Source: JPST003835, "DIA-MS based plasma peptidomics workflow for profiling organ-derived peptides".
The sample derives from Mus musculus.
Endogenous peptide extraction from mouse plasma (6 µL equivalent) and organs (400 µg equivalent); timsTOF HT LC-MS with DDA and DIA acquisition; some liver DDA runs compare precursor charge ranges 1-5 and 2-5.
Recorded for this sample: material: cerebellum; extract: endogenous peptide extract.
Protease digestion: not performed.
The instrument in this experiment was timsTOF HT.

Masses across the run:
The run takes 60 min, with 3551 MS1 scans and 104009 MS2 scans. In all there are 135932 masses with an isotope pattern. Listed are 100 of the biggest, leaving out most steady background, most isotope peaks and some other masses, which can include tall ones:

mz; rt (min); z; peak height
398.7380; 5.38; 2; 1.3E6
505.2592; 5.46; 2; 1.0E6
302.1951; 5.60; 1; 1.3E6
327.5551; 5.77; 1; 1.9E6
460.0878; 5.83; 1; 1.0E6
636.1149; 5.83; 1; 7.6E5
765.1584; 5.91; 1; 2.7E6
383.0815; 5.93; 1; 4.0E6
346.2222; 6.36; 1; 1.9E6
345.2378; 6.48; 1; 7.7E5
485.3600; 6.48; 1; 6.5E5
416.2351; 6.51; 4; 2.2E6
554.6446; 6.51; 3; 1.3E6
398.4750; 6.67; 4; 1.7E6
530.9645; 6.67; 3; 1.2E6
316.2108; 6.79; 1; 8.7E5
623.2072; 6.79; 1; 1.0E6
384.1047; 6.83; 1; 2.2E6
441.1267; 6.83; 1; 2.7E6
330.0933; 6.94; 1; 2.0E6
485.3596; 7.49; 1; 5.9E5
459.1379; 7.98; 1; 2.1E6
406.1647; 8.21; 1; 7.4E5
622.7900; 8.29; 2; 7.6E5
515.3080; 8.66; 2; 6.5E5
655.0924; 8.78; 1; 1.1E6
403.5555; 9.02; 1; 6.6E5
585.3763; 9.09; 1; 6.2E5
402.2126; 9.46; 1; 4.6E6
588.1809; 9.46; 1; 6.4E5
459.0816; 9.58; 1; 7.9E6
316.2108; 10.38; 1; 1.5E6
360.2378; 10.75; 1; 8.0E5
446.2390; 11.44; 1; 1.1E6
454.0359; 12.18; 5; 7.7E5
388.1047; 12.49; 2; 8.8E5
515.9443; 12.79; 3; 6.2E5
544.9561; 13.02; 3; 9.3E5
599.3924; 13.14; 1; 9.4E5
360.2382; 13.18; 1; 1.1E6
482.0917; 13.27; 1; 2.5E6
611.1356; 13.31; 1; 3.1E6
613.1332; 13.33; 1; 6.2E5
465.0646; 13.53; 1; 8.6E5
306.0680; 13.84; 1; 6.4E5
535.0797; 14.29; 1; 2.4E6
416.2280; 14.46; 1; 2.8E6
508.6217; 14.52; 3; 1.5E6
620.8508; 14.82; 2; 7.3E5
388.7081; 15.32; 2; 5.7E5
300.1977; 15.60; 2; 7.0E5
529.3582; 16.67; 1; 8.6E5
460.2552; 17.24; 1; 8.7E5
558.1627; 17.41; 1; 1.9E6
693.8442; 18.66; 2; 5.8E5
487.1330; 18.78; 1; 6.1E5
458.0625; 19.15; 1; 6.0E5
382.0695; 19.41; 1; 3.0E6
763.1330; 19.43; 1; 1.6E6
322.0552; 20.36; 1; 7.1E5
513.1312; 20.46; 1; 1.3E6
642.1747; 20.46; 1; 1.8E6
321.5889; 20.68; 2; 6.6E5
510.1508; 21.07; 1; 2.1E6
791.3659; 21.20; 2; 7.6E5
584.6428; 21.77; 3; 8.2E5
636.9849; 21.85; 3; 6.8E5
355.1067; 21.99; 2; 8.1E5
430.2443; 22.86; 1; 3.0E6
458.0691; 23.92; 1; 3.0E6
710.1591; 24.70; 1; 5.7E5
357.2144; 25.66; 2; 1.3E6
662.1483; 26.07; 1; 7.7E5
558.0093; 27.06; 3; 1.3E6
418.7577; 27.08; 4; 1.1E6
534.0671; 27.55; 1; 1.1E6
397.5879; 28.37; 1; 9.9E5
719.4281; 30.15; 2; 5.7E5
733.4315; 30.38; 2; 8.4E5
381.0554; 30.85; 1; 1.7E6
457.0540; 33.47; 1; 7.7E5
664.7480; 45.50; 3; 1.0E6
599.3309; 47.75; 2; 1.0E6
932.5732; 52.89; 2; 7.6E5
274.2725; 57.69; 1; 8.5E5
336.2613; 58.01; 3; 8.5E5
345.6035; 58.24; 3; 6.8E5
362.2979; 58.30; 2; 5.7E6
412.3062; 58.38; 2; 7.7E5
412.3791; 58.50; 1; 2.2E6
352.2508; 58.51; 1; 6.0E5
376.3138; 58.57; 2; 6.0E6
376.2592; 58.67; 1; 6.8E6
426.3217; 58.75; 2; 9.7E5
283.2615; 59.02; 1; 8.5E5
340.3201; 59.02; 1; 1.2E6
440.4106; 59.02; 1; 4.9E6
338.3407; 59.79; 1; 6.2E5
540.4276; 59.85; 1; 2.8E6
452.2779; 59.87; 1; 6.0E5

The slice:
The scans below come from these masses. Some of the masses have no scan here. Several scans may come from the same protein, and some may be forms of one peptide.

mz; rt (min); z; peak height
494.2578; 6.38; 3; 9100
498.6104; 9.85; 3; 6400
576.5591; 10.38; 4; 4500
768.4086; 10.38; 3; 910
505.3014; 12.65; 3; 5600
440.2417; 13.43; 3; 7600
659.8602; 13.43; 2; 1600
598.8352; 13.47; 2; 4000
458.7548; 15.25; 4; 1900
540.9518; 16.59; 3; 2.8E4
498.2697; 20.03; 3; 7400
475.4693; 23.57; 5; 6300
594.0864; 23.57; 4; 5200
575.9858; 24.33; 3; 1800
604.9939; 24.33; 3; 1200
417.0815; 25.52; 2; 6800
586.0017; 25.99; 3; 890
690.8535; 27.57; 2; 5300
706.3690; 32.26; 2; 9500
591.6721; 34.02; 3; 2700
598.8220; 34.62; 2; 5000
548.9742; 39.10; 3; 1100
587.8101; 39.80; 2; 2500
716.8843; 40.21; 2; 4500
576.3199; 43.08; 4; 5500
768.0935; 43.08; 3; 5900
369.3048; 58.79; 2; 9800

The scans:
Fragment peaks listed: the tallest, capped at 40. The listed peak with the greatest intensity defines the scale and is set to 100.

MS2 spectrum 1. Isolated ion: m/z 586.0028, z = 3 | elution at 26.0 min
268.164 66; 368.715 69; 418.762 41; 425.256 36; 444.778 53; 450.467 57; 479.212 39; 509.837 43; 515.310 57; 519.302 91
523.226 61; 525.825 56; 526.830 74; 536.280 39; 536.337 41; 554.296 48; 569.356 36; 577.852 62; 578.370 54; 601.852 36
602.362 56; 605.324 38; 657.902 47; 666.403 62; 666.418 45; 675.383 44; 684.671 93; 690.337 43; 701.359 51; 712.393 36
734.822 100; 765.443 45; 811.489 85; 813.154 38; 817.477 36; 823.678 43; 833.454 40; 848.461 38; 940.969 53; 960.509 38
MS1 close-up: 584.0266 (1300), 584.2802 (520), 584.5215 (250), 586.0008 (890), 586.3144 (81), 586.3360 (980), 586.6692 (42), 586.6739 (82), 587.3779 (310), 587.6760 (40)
Best match: [+42.0106]-GTPKQPSLAPAHALGLR
Probability: 60%
Source protein: Bcl2-associated agonist of cell death (Bad, Q61337), if the peptide is right
Peak assignments: 536.280 b5-18; 554.296 b5; 601.852 y12(2+); 605.324 b12-18(2+); 666.403 y6; 817.477 y8-17; 833.454 b8-18

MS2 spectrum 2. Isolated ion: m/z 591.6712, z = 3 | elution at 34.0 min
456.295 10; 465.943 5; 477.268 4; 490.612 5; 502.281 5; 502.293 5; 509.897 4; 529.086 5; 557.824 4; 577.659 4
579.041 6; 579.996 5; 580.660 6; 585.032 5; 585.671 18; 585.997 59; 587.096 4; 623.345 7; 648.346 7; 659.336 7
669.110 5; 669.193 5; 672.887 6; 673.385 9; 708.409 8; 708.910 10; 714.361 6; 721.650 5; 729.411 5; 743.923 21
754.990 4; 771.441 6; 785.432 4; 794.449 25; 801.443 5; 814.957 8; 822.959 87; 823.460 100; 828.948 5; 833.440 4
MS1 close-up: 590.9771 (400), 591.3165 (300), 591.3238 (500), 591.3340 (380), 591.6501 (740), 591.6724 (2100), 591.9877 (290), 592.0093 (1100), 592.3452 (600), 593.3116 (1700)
Best match: KGTAAVLEYLRDRIPA
Probability: 99%
Source protein: Leucine-rich repeat-containing protein 40 (Lrrc40, Q9CRC8)
Peak assignments: 456.295 y4; 502.293 y8(2+); 585.671 precursor-18(3+); 585.997 precursor-17(3+); 623.345 y10(2+); 672.887 y11(2+); 708.409 y12(2+); 708.910 y12(2+) M+1; 743.923 y13(2+); 794.449 y14(2+); 822.959 y15(2+); 823.460 y15(2+) M+1

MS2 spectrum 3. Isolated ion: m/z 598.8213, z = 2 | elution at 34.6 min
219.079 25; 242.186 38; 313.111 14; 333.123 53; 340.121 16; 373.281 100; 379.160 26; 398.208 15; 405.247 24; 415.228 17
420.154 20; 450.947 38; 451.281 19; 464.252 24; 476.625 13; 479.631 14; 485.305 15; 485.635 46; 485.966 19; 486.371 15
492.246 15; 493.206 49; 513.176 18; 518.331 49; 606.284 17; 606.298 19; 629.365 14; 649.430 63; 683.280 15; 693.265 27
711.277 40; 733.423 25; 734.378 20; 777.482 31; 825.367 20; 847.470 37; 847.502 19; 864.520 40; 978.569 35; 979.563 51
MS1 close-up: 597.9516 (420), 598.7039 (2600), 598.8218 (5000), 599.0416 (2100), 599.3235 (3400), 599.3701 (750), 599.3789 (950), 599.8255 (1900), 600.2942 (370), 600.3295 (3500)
Best match: SMNSQYLKLL
Probability: 99%
Source protein: Lysosomal protective protein (Ctsa, P16675)
Peak assignments: 219.079 b2; 242.186 internal LK; 333.123 b3; 373.281 y3; 379.160 internal SQY; 405.247 internal YLK; 420.154 b4; 486.371 y4; 492.246 internal SQYL; 493.206 internal NSQY; 518.331 internal YLKL; 649.430 y5; 683.280 a6; 693.265 b6-18; 711.277 b6; 777.482 y6; 847.502 y7-17; 864.520 y7; 978.569 y8

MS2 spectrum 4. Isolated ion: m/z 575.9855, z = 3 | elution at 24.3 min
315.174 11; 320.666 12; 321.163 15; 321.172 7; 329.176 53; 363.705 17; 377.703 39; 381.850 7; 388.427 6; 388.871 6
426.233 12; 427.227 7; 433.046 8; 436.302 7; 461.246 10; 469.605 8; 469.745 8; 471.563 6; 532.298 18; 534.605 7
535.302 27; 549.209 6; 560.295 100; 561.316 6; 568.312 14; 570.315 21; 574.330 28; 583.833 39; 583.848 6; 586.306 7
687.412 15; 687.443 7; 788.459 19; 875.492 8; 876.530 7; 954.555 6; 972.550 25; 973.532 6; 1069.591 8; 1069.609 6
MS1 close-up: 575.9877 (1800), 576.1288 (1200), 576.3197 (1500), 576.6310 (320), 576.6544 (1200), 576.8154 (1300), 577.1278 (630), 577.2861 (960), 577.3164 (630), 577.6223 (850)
Best match: GRFQAPPPSTLLRQGT
Probability: 99%
Source protein: Integrator complex subunit 5 (Ints5, Q8CHT3)
Peak assignments: 320.666 b6-17(2+); 329.176 b6(2+); 377.703 b7(2+); 426.233 b8(2+); 461.246 y4; 469.745 b9(2+); 532.298 a5; 535.302 y10(2+); 560.295 b5; 570.315 precursor-17(3+); 574.330 y5; 583.833 y11(2+); 687.412 y6; 788.459 y7; 875.492 y8; 972.550 y9; 1069.609 y10

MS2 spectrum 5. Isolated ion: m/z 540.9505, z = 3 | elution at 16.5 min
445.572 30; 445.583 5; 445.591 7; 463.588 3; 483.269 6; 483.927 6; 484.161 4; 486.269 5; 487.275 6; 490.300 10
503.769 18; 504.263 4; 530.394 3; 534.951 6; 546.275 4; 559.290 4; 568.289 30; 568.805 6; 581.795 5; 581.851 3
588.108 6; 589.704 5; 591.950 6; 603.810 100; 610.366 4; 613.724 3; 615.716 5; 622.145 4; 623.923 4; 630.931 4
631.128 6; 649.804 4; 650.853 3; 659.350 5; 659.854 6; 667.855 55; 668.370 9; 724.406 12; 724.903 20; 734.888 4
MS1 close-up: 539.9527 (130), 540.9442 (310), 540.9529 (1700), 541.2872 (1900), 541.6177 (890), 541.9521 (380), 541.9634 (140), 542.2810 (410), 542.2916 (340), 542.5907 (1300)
Best match: [+42.0106]-MLKAESSGERTTLR
Probability: 90%
Source protein: Neurabin-1 (Ppp1r9a, H3BJD6)
Peak assignments: 445.572 y12(3+); 483.269 y13(3+); 490.300 y4; 503.769 y9(2+); 534.951 precursor-18(3+); 559.290 y10-18(2+); 568.289 y10(2+); 603.810 y11(2+); 659.350 y12-17(2+); 659.854 y12-17(2+) M+1; 667.855 y12(2+)

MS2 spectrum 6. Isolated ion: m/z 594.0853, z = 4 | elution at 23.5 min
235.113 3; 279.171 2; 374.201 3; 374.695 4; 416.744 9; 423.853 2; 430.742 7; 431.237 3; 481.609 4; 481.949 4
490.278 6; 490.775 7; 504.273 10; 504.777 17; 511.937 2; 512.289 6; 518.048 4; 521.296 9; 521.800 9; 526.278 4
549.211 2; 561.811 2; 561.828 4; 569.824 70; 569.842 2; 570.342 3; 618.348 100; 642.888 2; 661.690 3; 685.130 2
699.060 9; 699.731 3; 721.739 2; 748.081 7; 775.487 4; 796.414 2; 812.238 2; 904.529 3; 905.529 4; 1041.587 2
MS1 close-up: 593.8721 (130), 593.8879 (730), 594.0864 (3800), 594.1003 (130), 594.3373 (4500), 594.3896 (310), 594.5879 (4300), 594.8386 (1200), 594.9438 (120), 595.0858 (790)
Best match: [+42.0106]-AVKVHTTKRGDPHELRNIFL
Probability: 90%
Source protein: Electrogenic aspartate/glutamate antiporter SLC25A12, mitochondrial (Slc25a12, Q8BH59)
Peak assignments: 279.171 y2; 512.289 y8-18(2+); 521.296 y8(2+); 521.800 y8(2+) M+1; 569.824 y9(2+); 618.348 b11(2+); 699.060 b18(3+); 748.081 b19(3+); 775.487 y6; 904.529 y7; 1041.587 y8

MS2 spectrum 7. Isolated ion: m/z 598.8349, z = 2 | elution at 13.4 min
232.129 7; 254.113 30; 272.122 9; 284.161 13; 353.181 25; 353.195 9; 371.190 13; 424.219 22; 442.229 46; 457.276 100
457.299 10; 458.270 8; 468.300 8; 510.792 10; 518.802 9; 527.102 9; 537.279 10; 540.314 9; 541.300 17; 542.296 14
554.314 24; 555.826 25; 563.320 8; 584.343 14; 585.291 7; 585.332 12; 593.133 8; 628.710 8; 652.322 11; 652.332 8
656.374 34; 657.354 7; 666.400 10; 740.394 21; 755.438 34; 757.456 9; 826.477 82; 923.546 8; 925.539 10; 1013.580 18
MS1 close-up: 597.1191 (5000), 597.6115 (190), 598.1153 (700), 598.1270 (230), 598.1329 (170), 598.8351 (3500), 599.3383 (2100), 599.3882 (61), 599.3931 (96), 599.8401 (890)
Best match: SPSVAVAQPKAAA
Probability: 99%
Source protein: Electrogenic aspartate/glutamate antiporter SLC25A12, mitochondrial (Slc25a12, Q8BH59)
Peak assignments: 232.129 y3; 254.113 b3-18; 272.122 b3; 284.161 internal PSV; 353.181 b4-18; 371.190 b4; 424.219 b5-18; 442.229 b5; 457.276 y5; 518.802 b11(2+); 541.300 b6; 554.314 b12(2+); 585.332 y6; 656.374 y7; 740.394 b8; 755.438 y8; 826.477 y9; 925.539 y10

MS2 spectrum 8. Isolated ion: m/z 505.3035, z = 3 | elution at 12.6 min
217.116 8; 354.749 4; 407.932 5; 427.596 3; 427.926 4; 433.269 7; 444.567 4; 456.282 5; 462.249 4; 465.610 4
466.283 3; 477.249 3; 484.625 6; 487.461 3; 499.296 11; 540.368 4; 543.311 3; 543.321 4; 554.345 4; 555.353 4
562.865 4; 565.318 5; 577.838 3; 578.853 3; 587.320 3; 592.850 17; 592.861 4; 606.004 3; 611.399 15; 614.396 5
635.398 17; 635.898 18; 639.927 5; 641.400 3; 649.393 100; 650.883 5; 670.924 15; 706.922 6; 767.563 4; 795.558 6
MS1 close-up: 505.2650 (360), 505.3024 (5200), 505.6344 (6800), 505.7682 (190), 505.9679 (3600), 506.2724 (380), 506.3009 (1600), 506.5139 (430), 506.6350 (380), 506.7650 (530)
Best match: [+42.0106]-MNSKAKKRVVLPT
Probability: 90%
Source protein: UPF0449 protein C19orf25 homolog (Q9D7E4)
Peak assignments: 217.116 y2; 499.296 precursor-18(3+); 543.321 b9(2+); 592.850 b10(2+); 649.393 b11(2+); 670.924 y12(2+)

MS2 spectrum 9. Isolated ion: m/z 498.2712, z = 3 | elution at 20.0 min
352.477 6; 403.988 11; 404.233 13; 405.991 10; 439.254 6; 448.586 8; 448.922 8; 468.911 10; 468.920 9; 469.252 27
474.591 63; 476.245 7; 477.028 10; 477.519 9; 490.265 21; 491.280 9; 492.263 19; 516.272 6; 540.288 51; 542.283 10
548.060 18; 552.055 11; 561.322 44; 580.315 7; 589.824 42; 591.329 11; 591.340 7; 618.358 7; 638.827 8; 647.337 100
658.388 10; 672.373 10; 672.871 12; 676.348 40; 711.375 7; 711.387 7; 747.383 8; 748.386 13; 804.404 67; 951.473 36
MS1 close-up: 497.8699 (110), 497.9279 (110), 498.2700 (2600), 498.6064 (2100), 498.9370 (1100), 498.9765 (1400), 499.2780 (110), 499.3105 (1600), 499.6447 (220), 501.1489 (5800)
Best match: AKDVKFGADARALM
Probability: 99%
Source protein: 60 kDa heat shock protein, mitochondrial (Hspd1, P63038)
Peak assignments: 404.233 internal KFGA; 474.591 y13(3+); 476.245 y9(2+); 490.265 internal DVKF; 492.263 precursor-18(3+); 540.288 y10(2+); 561.322 y5; 580.315 b11(2+); 589.824 y11(2+); 638.827 y12-17(2+); 647.337 y12(2+); 672.373 b13(2+); 672.871 b13(2+) M+1; 676.348 y6; 711.387 y13(2+); 747.383 y7; 804.404 y8; 951.473 y9

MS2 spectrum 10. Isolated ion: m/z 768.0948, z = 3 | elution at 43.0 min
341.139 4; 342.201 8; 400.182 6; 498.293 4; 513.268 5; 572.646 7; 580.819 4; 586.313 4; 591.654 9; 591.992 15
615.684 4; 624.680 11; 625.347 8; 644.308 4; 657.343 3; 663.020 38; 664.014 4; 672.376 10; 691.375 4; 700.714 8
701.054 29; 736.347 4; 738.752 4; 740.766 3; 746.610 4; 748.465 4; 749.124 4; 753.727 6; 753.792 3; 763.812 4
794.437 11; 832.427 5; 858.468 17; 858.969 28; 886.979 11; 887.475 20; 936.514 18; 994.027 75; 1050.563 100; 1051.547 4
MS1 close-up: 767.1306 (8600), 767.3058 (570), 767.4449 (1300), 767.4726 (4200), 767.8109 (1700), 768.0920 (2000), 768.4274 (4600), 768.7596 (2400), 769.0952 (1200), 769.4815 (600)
Best match: AKDVKFGADARALMLQGVDLLA
Probability: 90%
Source protein: 60 kDa heat shock protein, mitochondrial (Hspd1, P63038)
Peak assignments: 342.201 internal DLL; 400.182 internal QGVD; 672.376 b13(2+); 794.437 b15(2+); 858.468 b16(2+); 858.969 b16(2+) M+1; 886.979 b17(2+); 887.475 b17(2+) M+1; 936.514 b18(2+); 994.027 b19(2+); 1050.563 b20(2+)

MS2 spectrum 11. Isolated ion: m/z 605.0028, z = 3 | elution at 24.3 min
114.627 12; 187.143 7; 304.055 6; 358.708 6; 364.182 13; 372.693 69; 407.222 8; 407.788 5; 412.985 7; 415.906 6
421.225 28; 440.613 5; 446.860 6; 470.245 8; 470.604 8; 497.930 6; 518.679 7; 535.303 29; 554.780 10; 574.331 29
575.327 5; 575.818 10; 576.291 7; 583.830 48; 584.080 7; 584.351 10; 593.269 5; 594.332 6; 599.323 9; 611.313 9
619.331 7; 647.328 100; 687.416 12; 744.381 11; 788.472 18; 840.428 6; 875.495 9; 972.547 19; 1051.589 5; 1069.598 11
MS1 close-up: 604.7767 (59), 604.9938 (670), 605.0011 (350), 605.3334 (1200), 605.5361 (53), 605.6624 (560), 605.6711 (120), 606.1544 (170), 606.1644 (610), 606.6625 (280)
Relative to scan 4, this peptide measures about 87.05 Da heavier. Shared peaks include that scan's y5, y6, y7, y8, y9, y10, y10(2+) and y11(2+). Moved by the same mass, divided by the ion's charge: scan 4's b6(2+) to 372.693 (b7(2+) here), b7(2+) to 421.225 (b8(2+) here).
Best match: SGRFQAPPPSTLLRQGT
Probability: 90%
Source protein: Integrator complex subunit 5 (Ints5, Q8CHT3)
Peak assignments: 364.182 b7-17(2+); 372.693 b7(2+); 421.225 b8(2+); 535.303 y10(2+); 554.780 b11-18(2+); 574.331 y5; 576.291 b5; 583.830 y11(2+); 599.323 precursor-17(3+); 619.331 a6; 647.328 b6; 687.416 y6; 744.381 b7; 788.472 y7; 875.495 y8; 972.547 y9; 1051.589 y10-18; 1069.598 y10

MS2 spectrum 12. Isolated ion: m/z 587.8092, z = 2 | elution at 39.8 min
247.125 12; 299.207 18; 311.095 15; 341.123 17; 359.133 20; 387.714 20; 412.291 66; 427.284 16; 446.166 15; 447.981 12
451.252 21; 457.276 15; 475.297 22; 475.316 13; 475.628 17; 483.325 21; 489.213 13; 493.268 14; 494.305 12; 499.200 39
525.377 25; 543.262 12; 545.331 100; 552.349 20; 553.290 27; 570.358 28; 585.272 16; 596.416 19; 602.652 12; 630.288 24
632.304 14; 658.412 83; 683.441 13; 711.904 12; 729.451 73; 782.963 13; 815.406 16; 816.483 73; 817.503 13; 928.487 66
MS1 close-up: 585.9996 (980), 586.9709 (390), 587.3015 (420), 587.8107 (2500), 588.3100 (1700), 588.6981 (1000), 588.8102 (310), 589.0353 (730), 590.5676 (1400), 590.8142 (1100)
Best match: GDWSALGKLLD
Probability: 99%
Source protein: Gap junction alpha-1 protein (Gja1, P23242)
Peak assignments: 247.125 y2; 299.207 internal LGK; 341.123 b3-18; 359.133 b3; 412.291 internal LGKL; 446.166 b4; 493.268 y9-17(2+); 545.331 y5; 630.288 b6; 658.412 y6; 729.451 y7; 815.406 b8; 816.483 y8; 928.487 b9

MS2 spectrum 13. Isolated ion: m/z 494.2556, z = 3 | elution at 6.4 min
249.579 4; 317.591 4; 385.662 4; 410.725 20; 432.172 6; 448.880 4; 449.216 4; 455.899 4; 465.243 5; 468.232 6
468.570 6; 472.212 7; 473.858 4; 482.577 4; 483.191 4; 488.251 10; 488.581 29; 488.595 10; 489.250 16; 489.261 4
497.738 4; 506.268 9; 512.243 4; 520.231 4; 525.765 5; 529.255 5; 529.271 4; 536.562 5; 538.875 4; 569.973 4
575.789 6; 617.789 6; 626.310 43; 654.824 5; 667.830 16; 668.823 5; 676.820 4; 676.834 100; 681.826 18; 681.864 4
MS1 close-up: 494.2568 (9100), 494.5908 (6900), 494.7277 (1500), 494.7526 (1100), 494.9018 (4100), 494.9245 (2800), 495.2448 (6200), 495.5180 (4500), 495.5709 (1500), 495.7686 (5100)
Best match: KTTTNDRSAPRFS
Probability: 99%
Source protein: Protein MTSS 1 (Mtss1, Q8R1S4)
Peak assignments: 410.725 y7(2+); 432.172 internal TTND; 468.232 y8(2+); 488.251 b9(2+); 488.581 precursor-17(3+); 489.250 y4-17; 506.268 y4; 529.255 b5-17; 575.789 y10(2+); 617.789 y11-17(2+); 626.310 y11(2+); 667.830 y12-18(2+); 676.834 y12(2+)

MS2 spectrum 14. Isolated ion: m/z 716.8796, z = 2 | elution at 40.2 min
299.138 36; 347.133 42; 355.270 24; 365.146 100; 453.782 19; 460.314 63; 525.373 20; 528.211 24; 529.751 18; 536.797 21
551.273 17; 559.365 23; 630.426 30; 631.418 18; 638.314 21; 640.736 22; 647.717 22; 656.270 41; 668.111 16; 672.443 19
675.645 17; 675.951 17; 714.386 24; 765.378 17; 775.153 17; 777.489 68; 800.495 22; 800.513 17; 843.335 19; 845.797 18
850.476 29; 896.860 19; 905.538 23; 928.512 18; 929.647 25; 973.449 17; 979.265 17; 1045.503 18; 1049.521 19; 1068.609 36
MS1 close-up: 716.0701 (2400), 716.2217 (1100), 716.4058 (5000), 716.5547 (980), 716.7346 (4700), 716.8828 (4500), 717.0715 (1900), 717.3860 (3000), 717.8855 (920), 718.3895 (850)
Best match: NSYYQFGIKLLS
Probability: 99%
Source protein: IQ motif and SEC7 domain-containing protein 2 (Iqsec2, Q5DU25)
Peak assignments: 347.133 b3-18; 355.270 internal IKL; 365.146 b3; 460.314 y4; 528.211 b4; 551.273 b9(2+); 630.426 y6; 656.270 b5; 777.489 y7; 843.335 b7-17; 905.538 y8; 973.449 b8; 1068.609 y9

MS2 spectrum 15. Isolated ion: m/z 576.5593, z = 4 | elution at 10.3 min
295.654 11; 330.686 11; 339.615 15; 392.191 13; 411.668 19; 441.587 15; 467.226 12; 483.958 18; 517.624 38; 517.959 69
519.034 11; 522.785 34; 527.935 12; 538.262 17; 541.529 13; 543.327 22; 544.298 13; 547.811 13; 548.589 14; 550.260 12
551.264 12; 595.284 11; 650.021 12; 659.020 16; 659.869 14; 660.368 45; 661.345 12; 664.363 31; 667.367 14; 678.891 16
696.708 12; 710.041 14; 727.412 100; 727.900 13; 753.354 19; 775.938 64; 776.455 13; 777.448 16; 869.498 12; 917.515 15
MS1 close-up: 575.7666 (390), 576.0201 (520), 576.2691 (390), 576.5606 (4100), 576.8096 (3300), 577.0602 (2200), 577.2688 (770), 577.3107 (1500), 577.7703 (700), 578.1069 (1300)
Best match: ASGPPGTANPPSANPKAKPSRIST
Probability: 90%
Source protein: IQ motif and SEC7 domain-containing protein 2 (Iqsec2, Q5DU25)
Peak assignments: 330.686 y6(2+); 392.191 b5-18; 467.226 b6; 517.624 y15(3+); 517.959 y15(3+) M+1; 522.785 y21(4+); 538.262 internal PPGTAN; 550.260 b7-18; 660.368 y6; 664.363 y20(3+); 678.891 y13(2+); 696.708 y21(3+); 727.412 y14(2+); 753.354 b9; 775.938 y15(2+)

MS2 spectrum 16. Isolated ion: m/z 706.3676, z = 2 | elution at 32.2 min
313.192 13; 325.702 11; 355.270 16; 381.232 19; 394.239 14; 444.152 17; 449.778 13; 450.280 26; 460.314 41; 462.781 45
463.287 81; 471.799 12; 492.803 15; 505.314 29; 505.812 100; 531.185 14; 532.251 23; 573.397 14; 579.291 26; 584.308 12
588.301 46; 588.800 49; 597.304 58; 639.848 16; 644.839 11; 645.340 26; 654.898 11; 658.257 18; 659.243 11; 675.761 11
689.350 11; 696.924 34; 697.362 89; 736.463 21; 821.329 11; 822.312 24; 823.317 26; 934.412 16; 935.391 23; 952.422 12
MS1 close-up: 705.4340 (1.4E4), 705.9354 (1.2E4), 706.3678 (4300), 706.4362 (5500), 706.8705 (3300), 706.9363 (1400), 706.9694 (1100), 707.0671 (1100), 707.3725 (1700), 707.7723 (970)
Best match: QSMNSQYLKLLS
Probability: 90%
Source protein: Lysosomal protective protein (Ctsa, P16675)
Peak assignments: 355.270 internal LKL; 444.152 b4-17; 460.314 y4; 531.185 b5-17; 532.251 b9-17(2+); 573.397 y5; 588.301 b10-18(2+); 588.800 b10-18(2+) M+1; 597.304 b10(2+); 644.839 b11-18(2+); 658.257 b6-18; 659.243 b6-17; 697.362 precursor-18(2+); 736.463 y6; 821.329 b7-18; 822.312 b7-17; 823.317 b7-17 M+1; 934.412 b8-18; 935.391 b8-17; 952.422 b8

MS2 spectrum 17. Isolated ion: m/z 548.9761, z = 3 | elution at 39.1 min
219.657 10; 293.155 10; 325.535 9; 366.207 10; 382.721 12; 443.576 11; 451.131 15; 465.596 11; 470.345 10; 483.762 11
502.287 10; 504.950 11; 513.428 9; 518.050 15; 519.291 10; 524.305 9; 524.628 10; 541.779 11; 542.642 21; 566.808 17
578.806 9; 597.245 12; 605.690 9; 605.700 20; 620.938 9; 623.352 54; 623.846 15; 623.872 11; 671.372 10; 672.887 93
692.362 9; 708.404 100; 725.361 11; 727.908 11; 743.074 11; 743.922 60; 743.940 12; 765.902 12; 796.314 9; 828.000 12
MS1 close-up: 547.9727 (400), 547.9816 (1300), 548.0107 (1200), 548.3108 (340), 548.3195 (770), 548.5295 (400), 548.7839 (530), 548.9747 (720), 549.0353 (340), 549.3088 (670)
Against scan 2, the neutral mass is about 128.09 Da lighter. Shared peaks include scan 2's y8(2+), y10(2+), y11(2+), y12(2+) and y13(2+).
Best match: GTAAVLEYLRDRIPA
Probability: 90%
Source protein: Leucine-rich repeat-containing protein 40 (Lrrc40, Q9CRC8)
Peak assignments: 502.287 y8(2+); 566.808 y9(2+); 623.352 y10(2+); 672.887 y11(2+); 708.404 y12(2+); 743.922 y13(2+)

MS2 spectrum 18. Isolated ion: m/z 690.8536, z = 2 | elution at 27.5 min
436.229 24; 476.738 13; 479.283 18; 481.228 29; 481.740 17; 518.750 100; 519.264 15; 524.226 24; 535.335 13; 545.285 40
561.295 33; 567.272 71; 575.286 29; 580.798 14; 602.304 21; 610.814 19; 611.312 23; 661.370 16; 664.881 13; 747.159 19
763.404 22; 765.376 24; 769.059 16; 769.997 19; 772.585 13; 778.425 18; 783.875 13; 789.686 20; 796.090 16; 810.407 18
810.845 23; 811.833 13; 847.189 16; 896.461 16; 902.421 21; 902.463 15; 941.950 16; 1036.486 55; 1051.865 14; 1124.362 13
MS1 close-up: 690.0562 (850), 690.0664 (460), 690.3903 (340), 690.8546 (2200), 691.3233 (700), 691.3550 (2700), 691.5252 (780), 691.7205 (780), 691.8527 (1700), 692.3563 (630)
Best match: AHINMPVSEGLAAA
Probability: 80%
Source protein: BBSome complex member BBS1 (Bbs1, Q3V3N7), if the peptide is right
Peak assignments: 436.229 b4; 481.228 b9-18(2+); 518.750 b10(2+); 567.272 b5; 575.286 b11(2+); 602.304 b12-17(2+); 610.814 b12(2+); 611.312 b12(2+) M+1; 763.404 b7; 1036.486 b10

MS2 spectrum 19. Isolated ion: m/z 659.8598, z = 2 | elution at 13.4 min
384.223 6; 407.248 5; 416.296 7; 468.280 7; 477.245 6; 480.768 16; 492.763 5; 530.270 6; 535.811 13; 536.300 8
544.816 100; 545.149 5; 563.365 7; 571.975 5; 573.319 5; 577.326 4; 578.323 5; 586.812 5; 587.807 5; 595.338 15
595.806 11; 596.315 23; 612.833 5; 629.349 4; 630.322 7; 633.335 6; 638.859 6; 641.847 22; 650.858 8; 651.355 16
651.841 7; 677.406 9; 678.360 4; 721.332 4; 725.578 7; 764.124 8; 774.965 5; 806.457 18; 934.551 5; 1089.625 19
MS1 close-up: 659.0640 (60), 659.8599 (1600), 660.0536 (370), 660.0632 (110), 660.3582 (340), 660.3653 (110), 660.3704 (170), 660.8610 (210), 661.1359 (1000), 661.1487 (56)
Best match: [+42.0106]-STPGKENFRLK
Probability: 99%
Source protein: Importin subunit alpha-5 (Kpna1, Q60960)
Peak assignments: 384.223 internal TPGK; 416.296 y3; 530.270 b9(2+); 535.811 y9-18(2+); 536.300 y9-17(2+); 544.816 y9(2+); 563.365 y4; 586.812 b10(2+); 595.338 y10(2+); 650.858 precursor-18(2+); 651.355 precursor-17(2+); 677.406 y5; 806.457 y6; 934.551 y7

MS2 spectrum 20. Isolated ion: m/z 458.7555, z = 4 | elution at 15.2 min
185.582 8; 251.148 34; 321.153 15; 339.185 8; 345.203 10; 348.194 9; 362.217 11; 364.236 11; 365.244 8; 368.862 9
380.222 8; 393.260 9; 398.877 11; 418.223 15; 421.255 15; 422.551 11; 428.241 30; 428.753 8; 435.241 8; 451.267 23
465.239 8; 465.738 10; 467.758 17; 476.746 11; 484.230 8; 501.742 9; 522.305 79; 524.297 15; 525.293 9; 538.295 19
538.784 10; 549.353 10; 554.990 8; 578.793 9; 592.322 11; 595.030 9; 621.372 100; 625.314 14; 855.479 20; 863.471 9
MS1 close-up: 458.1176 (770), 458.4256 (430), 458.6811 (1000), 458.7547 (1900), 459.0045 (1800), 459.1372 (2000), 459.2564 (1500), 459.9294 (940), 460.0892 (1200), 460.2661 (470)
Best match: HLLGKQADNPHVALYR
Probability: 99%
Source protein: Hypoxia up-regulated protein 1 (Hyou1, Q9JKR6)
Peak assignments: 251.148 b2; 321.153 y2-17; 348.194 internal ALY; 364.236 b3; 393.260 a4; 421.255 b4; 428.241 y7(2+); 451.267 y3; 476.746 y8-17(2+); 522.305 y4; 549.353 b5; 621.372 y5; 855.479 y7; 863.471 b8

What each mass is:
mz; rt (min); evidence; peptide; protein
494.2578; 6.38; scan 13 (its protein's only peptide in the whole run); KTTTNDRSAPRFS; Mtss1 (rests on one peptide)
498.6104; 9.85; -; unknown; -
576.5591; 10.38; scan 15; ASGPPGTANPPSANPKAKPSRIST; Iqsec2
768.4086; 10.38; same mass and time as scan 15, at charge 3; ASGPPGTANPPSANPKAKPSRIST; Iqsec2
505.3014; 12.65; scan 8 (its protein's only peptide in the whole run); [+42.0106]-MNSKAKKRVVLPT; UPF0449 protein C19orf25 homolog (Q9D7E4) (rests on one peptide)
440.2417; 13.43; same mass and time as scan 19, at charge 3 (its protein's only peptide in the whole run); [+42.0106]-STPGKENFRLK; Kpna1 (rests on one peptide)
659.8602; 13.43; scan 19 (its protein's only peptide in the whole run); [+42.0106]-STPGKENFRLK; Kpna1 (rests on one peptide)
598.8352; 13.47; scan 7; SPSVAVAQPKAAA; Slc25a12
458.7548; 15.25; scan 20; HLLGKQADNPHVALYR; Hyou1
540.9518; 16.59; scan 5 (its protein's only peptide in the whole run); [+42.0106]-MLKAESSGERTTLR; Ppp1r9a (rests on one peptide)
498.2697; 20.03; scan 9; AKDVKFGADARALM; Hspd1
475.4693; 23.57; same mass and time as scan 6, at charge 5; [+42.0106]-AVKVHTTKRGDPHELRNIFL; Slc25a12
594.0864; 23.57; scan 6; [+42.0106]-AVKVHTTKRGDPHELRNIFL; Slc25a12
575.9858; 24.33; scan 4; GRFQAPPPSTLLRQGT; Ints5
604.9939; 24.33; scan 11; SGRFQAPPPSTLLRQGT; Ints5
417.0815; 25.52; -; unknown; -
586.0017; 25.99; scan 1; [+42.0106]-GTPKQPSLAPAHALGLR (uncertain); Bad, if the peptide is right
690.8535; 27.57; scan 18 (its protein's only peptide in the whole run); AHINMPVSEGLAAA (uncertain); Bbs1, if the peptide is right (rests on one peptide)
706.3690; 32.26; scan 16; QSMNSQYLKLLS; Ctsa
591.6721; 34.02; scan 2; KGTAAVLEYLRDRIPA; Lrrc40
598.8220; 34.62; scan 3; SMNSQYLKLL; Ctsa
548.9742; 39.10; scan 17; GTAAVLEYLRDRIPA; Lrrc40
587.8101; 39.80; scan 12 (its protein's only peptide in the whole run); GDWSALGKLLD; Gja1 (rests on one peptide)
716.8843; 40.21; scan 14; NSYYQFGIKLLS; Iqsec2
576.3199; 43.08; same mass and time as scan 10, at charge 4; AKDVKFGADARALMLQGVDLLA; Hspd1
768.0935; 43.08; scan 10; AKDVKFGADARALMLQGVDLLA; Hspd1
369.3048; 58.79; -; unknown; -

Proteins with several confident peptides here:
- Scans 2 and 17: 2 peptides of Leucine-rich repeat-containing protein 40 (Lrrc40, Q9CRC8). These scans cover residues 587-602 of its 602 residues.
- Scans 3 and 16: 2 peptides of Lysosomal protective protein (Ctsa, P16675). These scans cover residues 369-380 of its 474 residues.
- Scans 4 and 11: 2 peptides of Integrator complex subunit 5 (Ints5, Q8CHT3). These scans cover residues 1002-1018 of its 1018 residues.
- Scans 6 and 7: 2 peptides of Electrogenic aspartate/glutamate antiporter SLC25A12, mitochondrial (Slc25a12, Q8BH59). These scans cover residues 2-21 and 662-674 of its 677 residues.
- Scans 9 and 10: 2 peptides of 60 kDa heat shock protein, mitochondrial (Hspd1, P63038). These scans cover residues 27-48 of its 573 residues.
- Scans 14 and 15: 2 peptides of IQ motif and SEC7 domain-containing protein 2 (Iqsec2, Q5DU25). These scans cover residues 1027-1038 and 1453-1476 of its 1478 residues.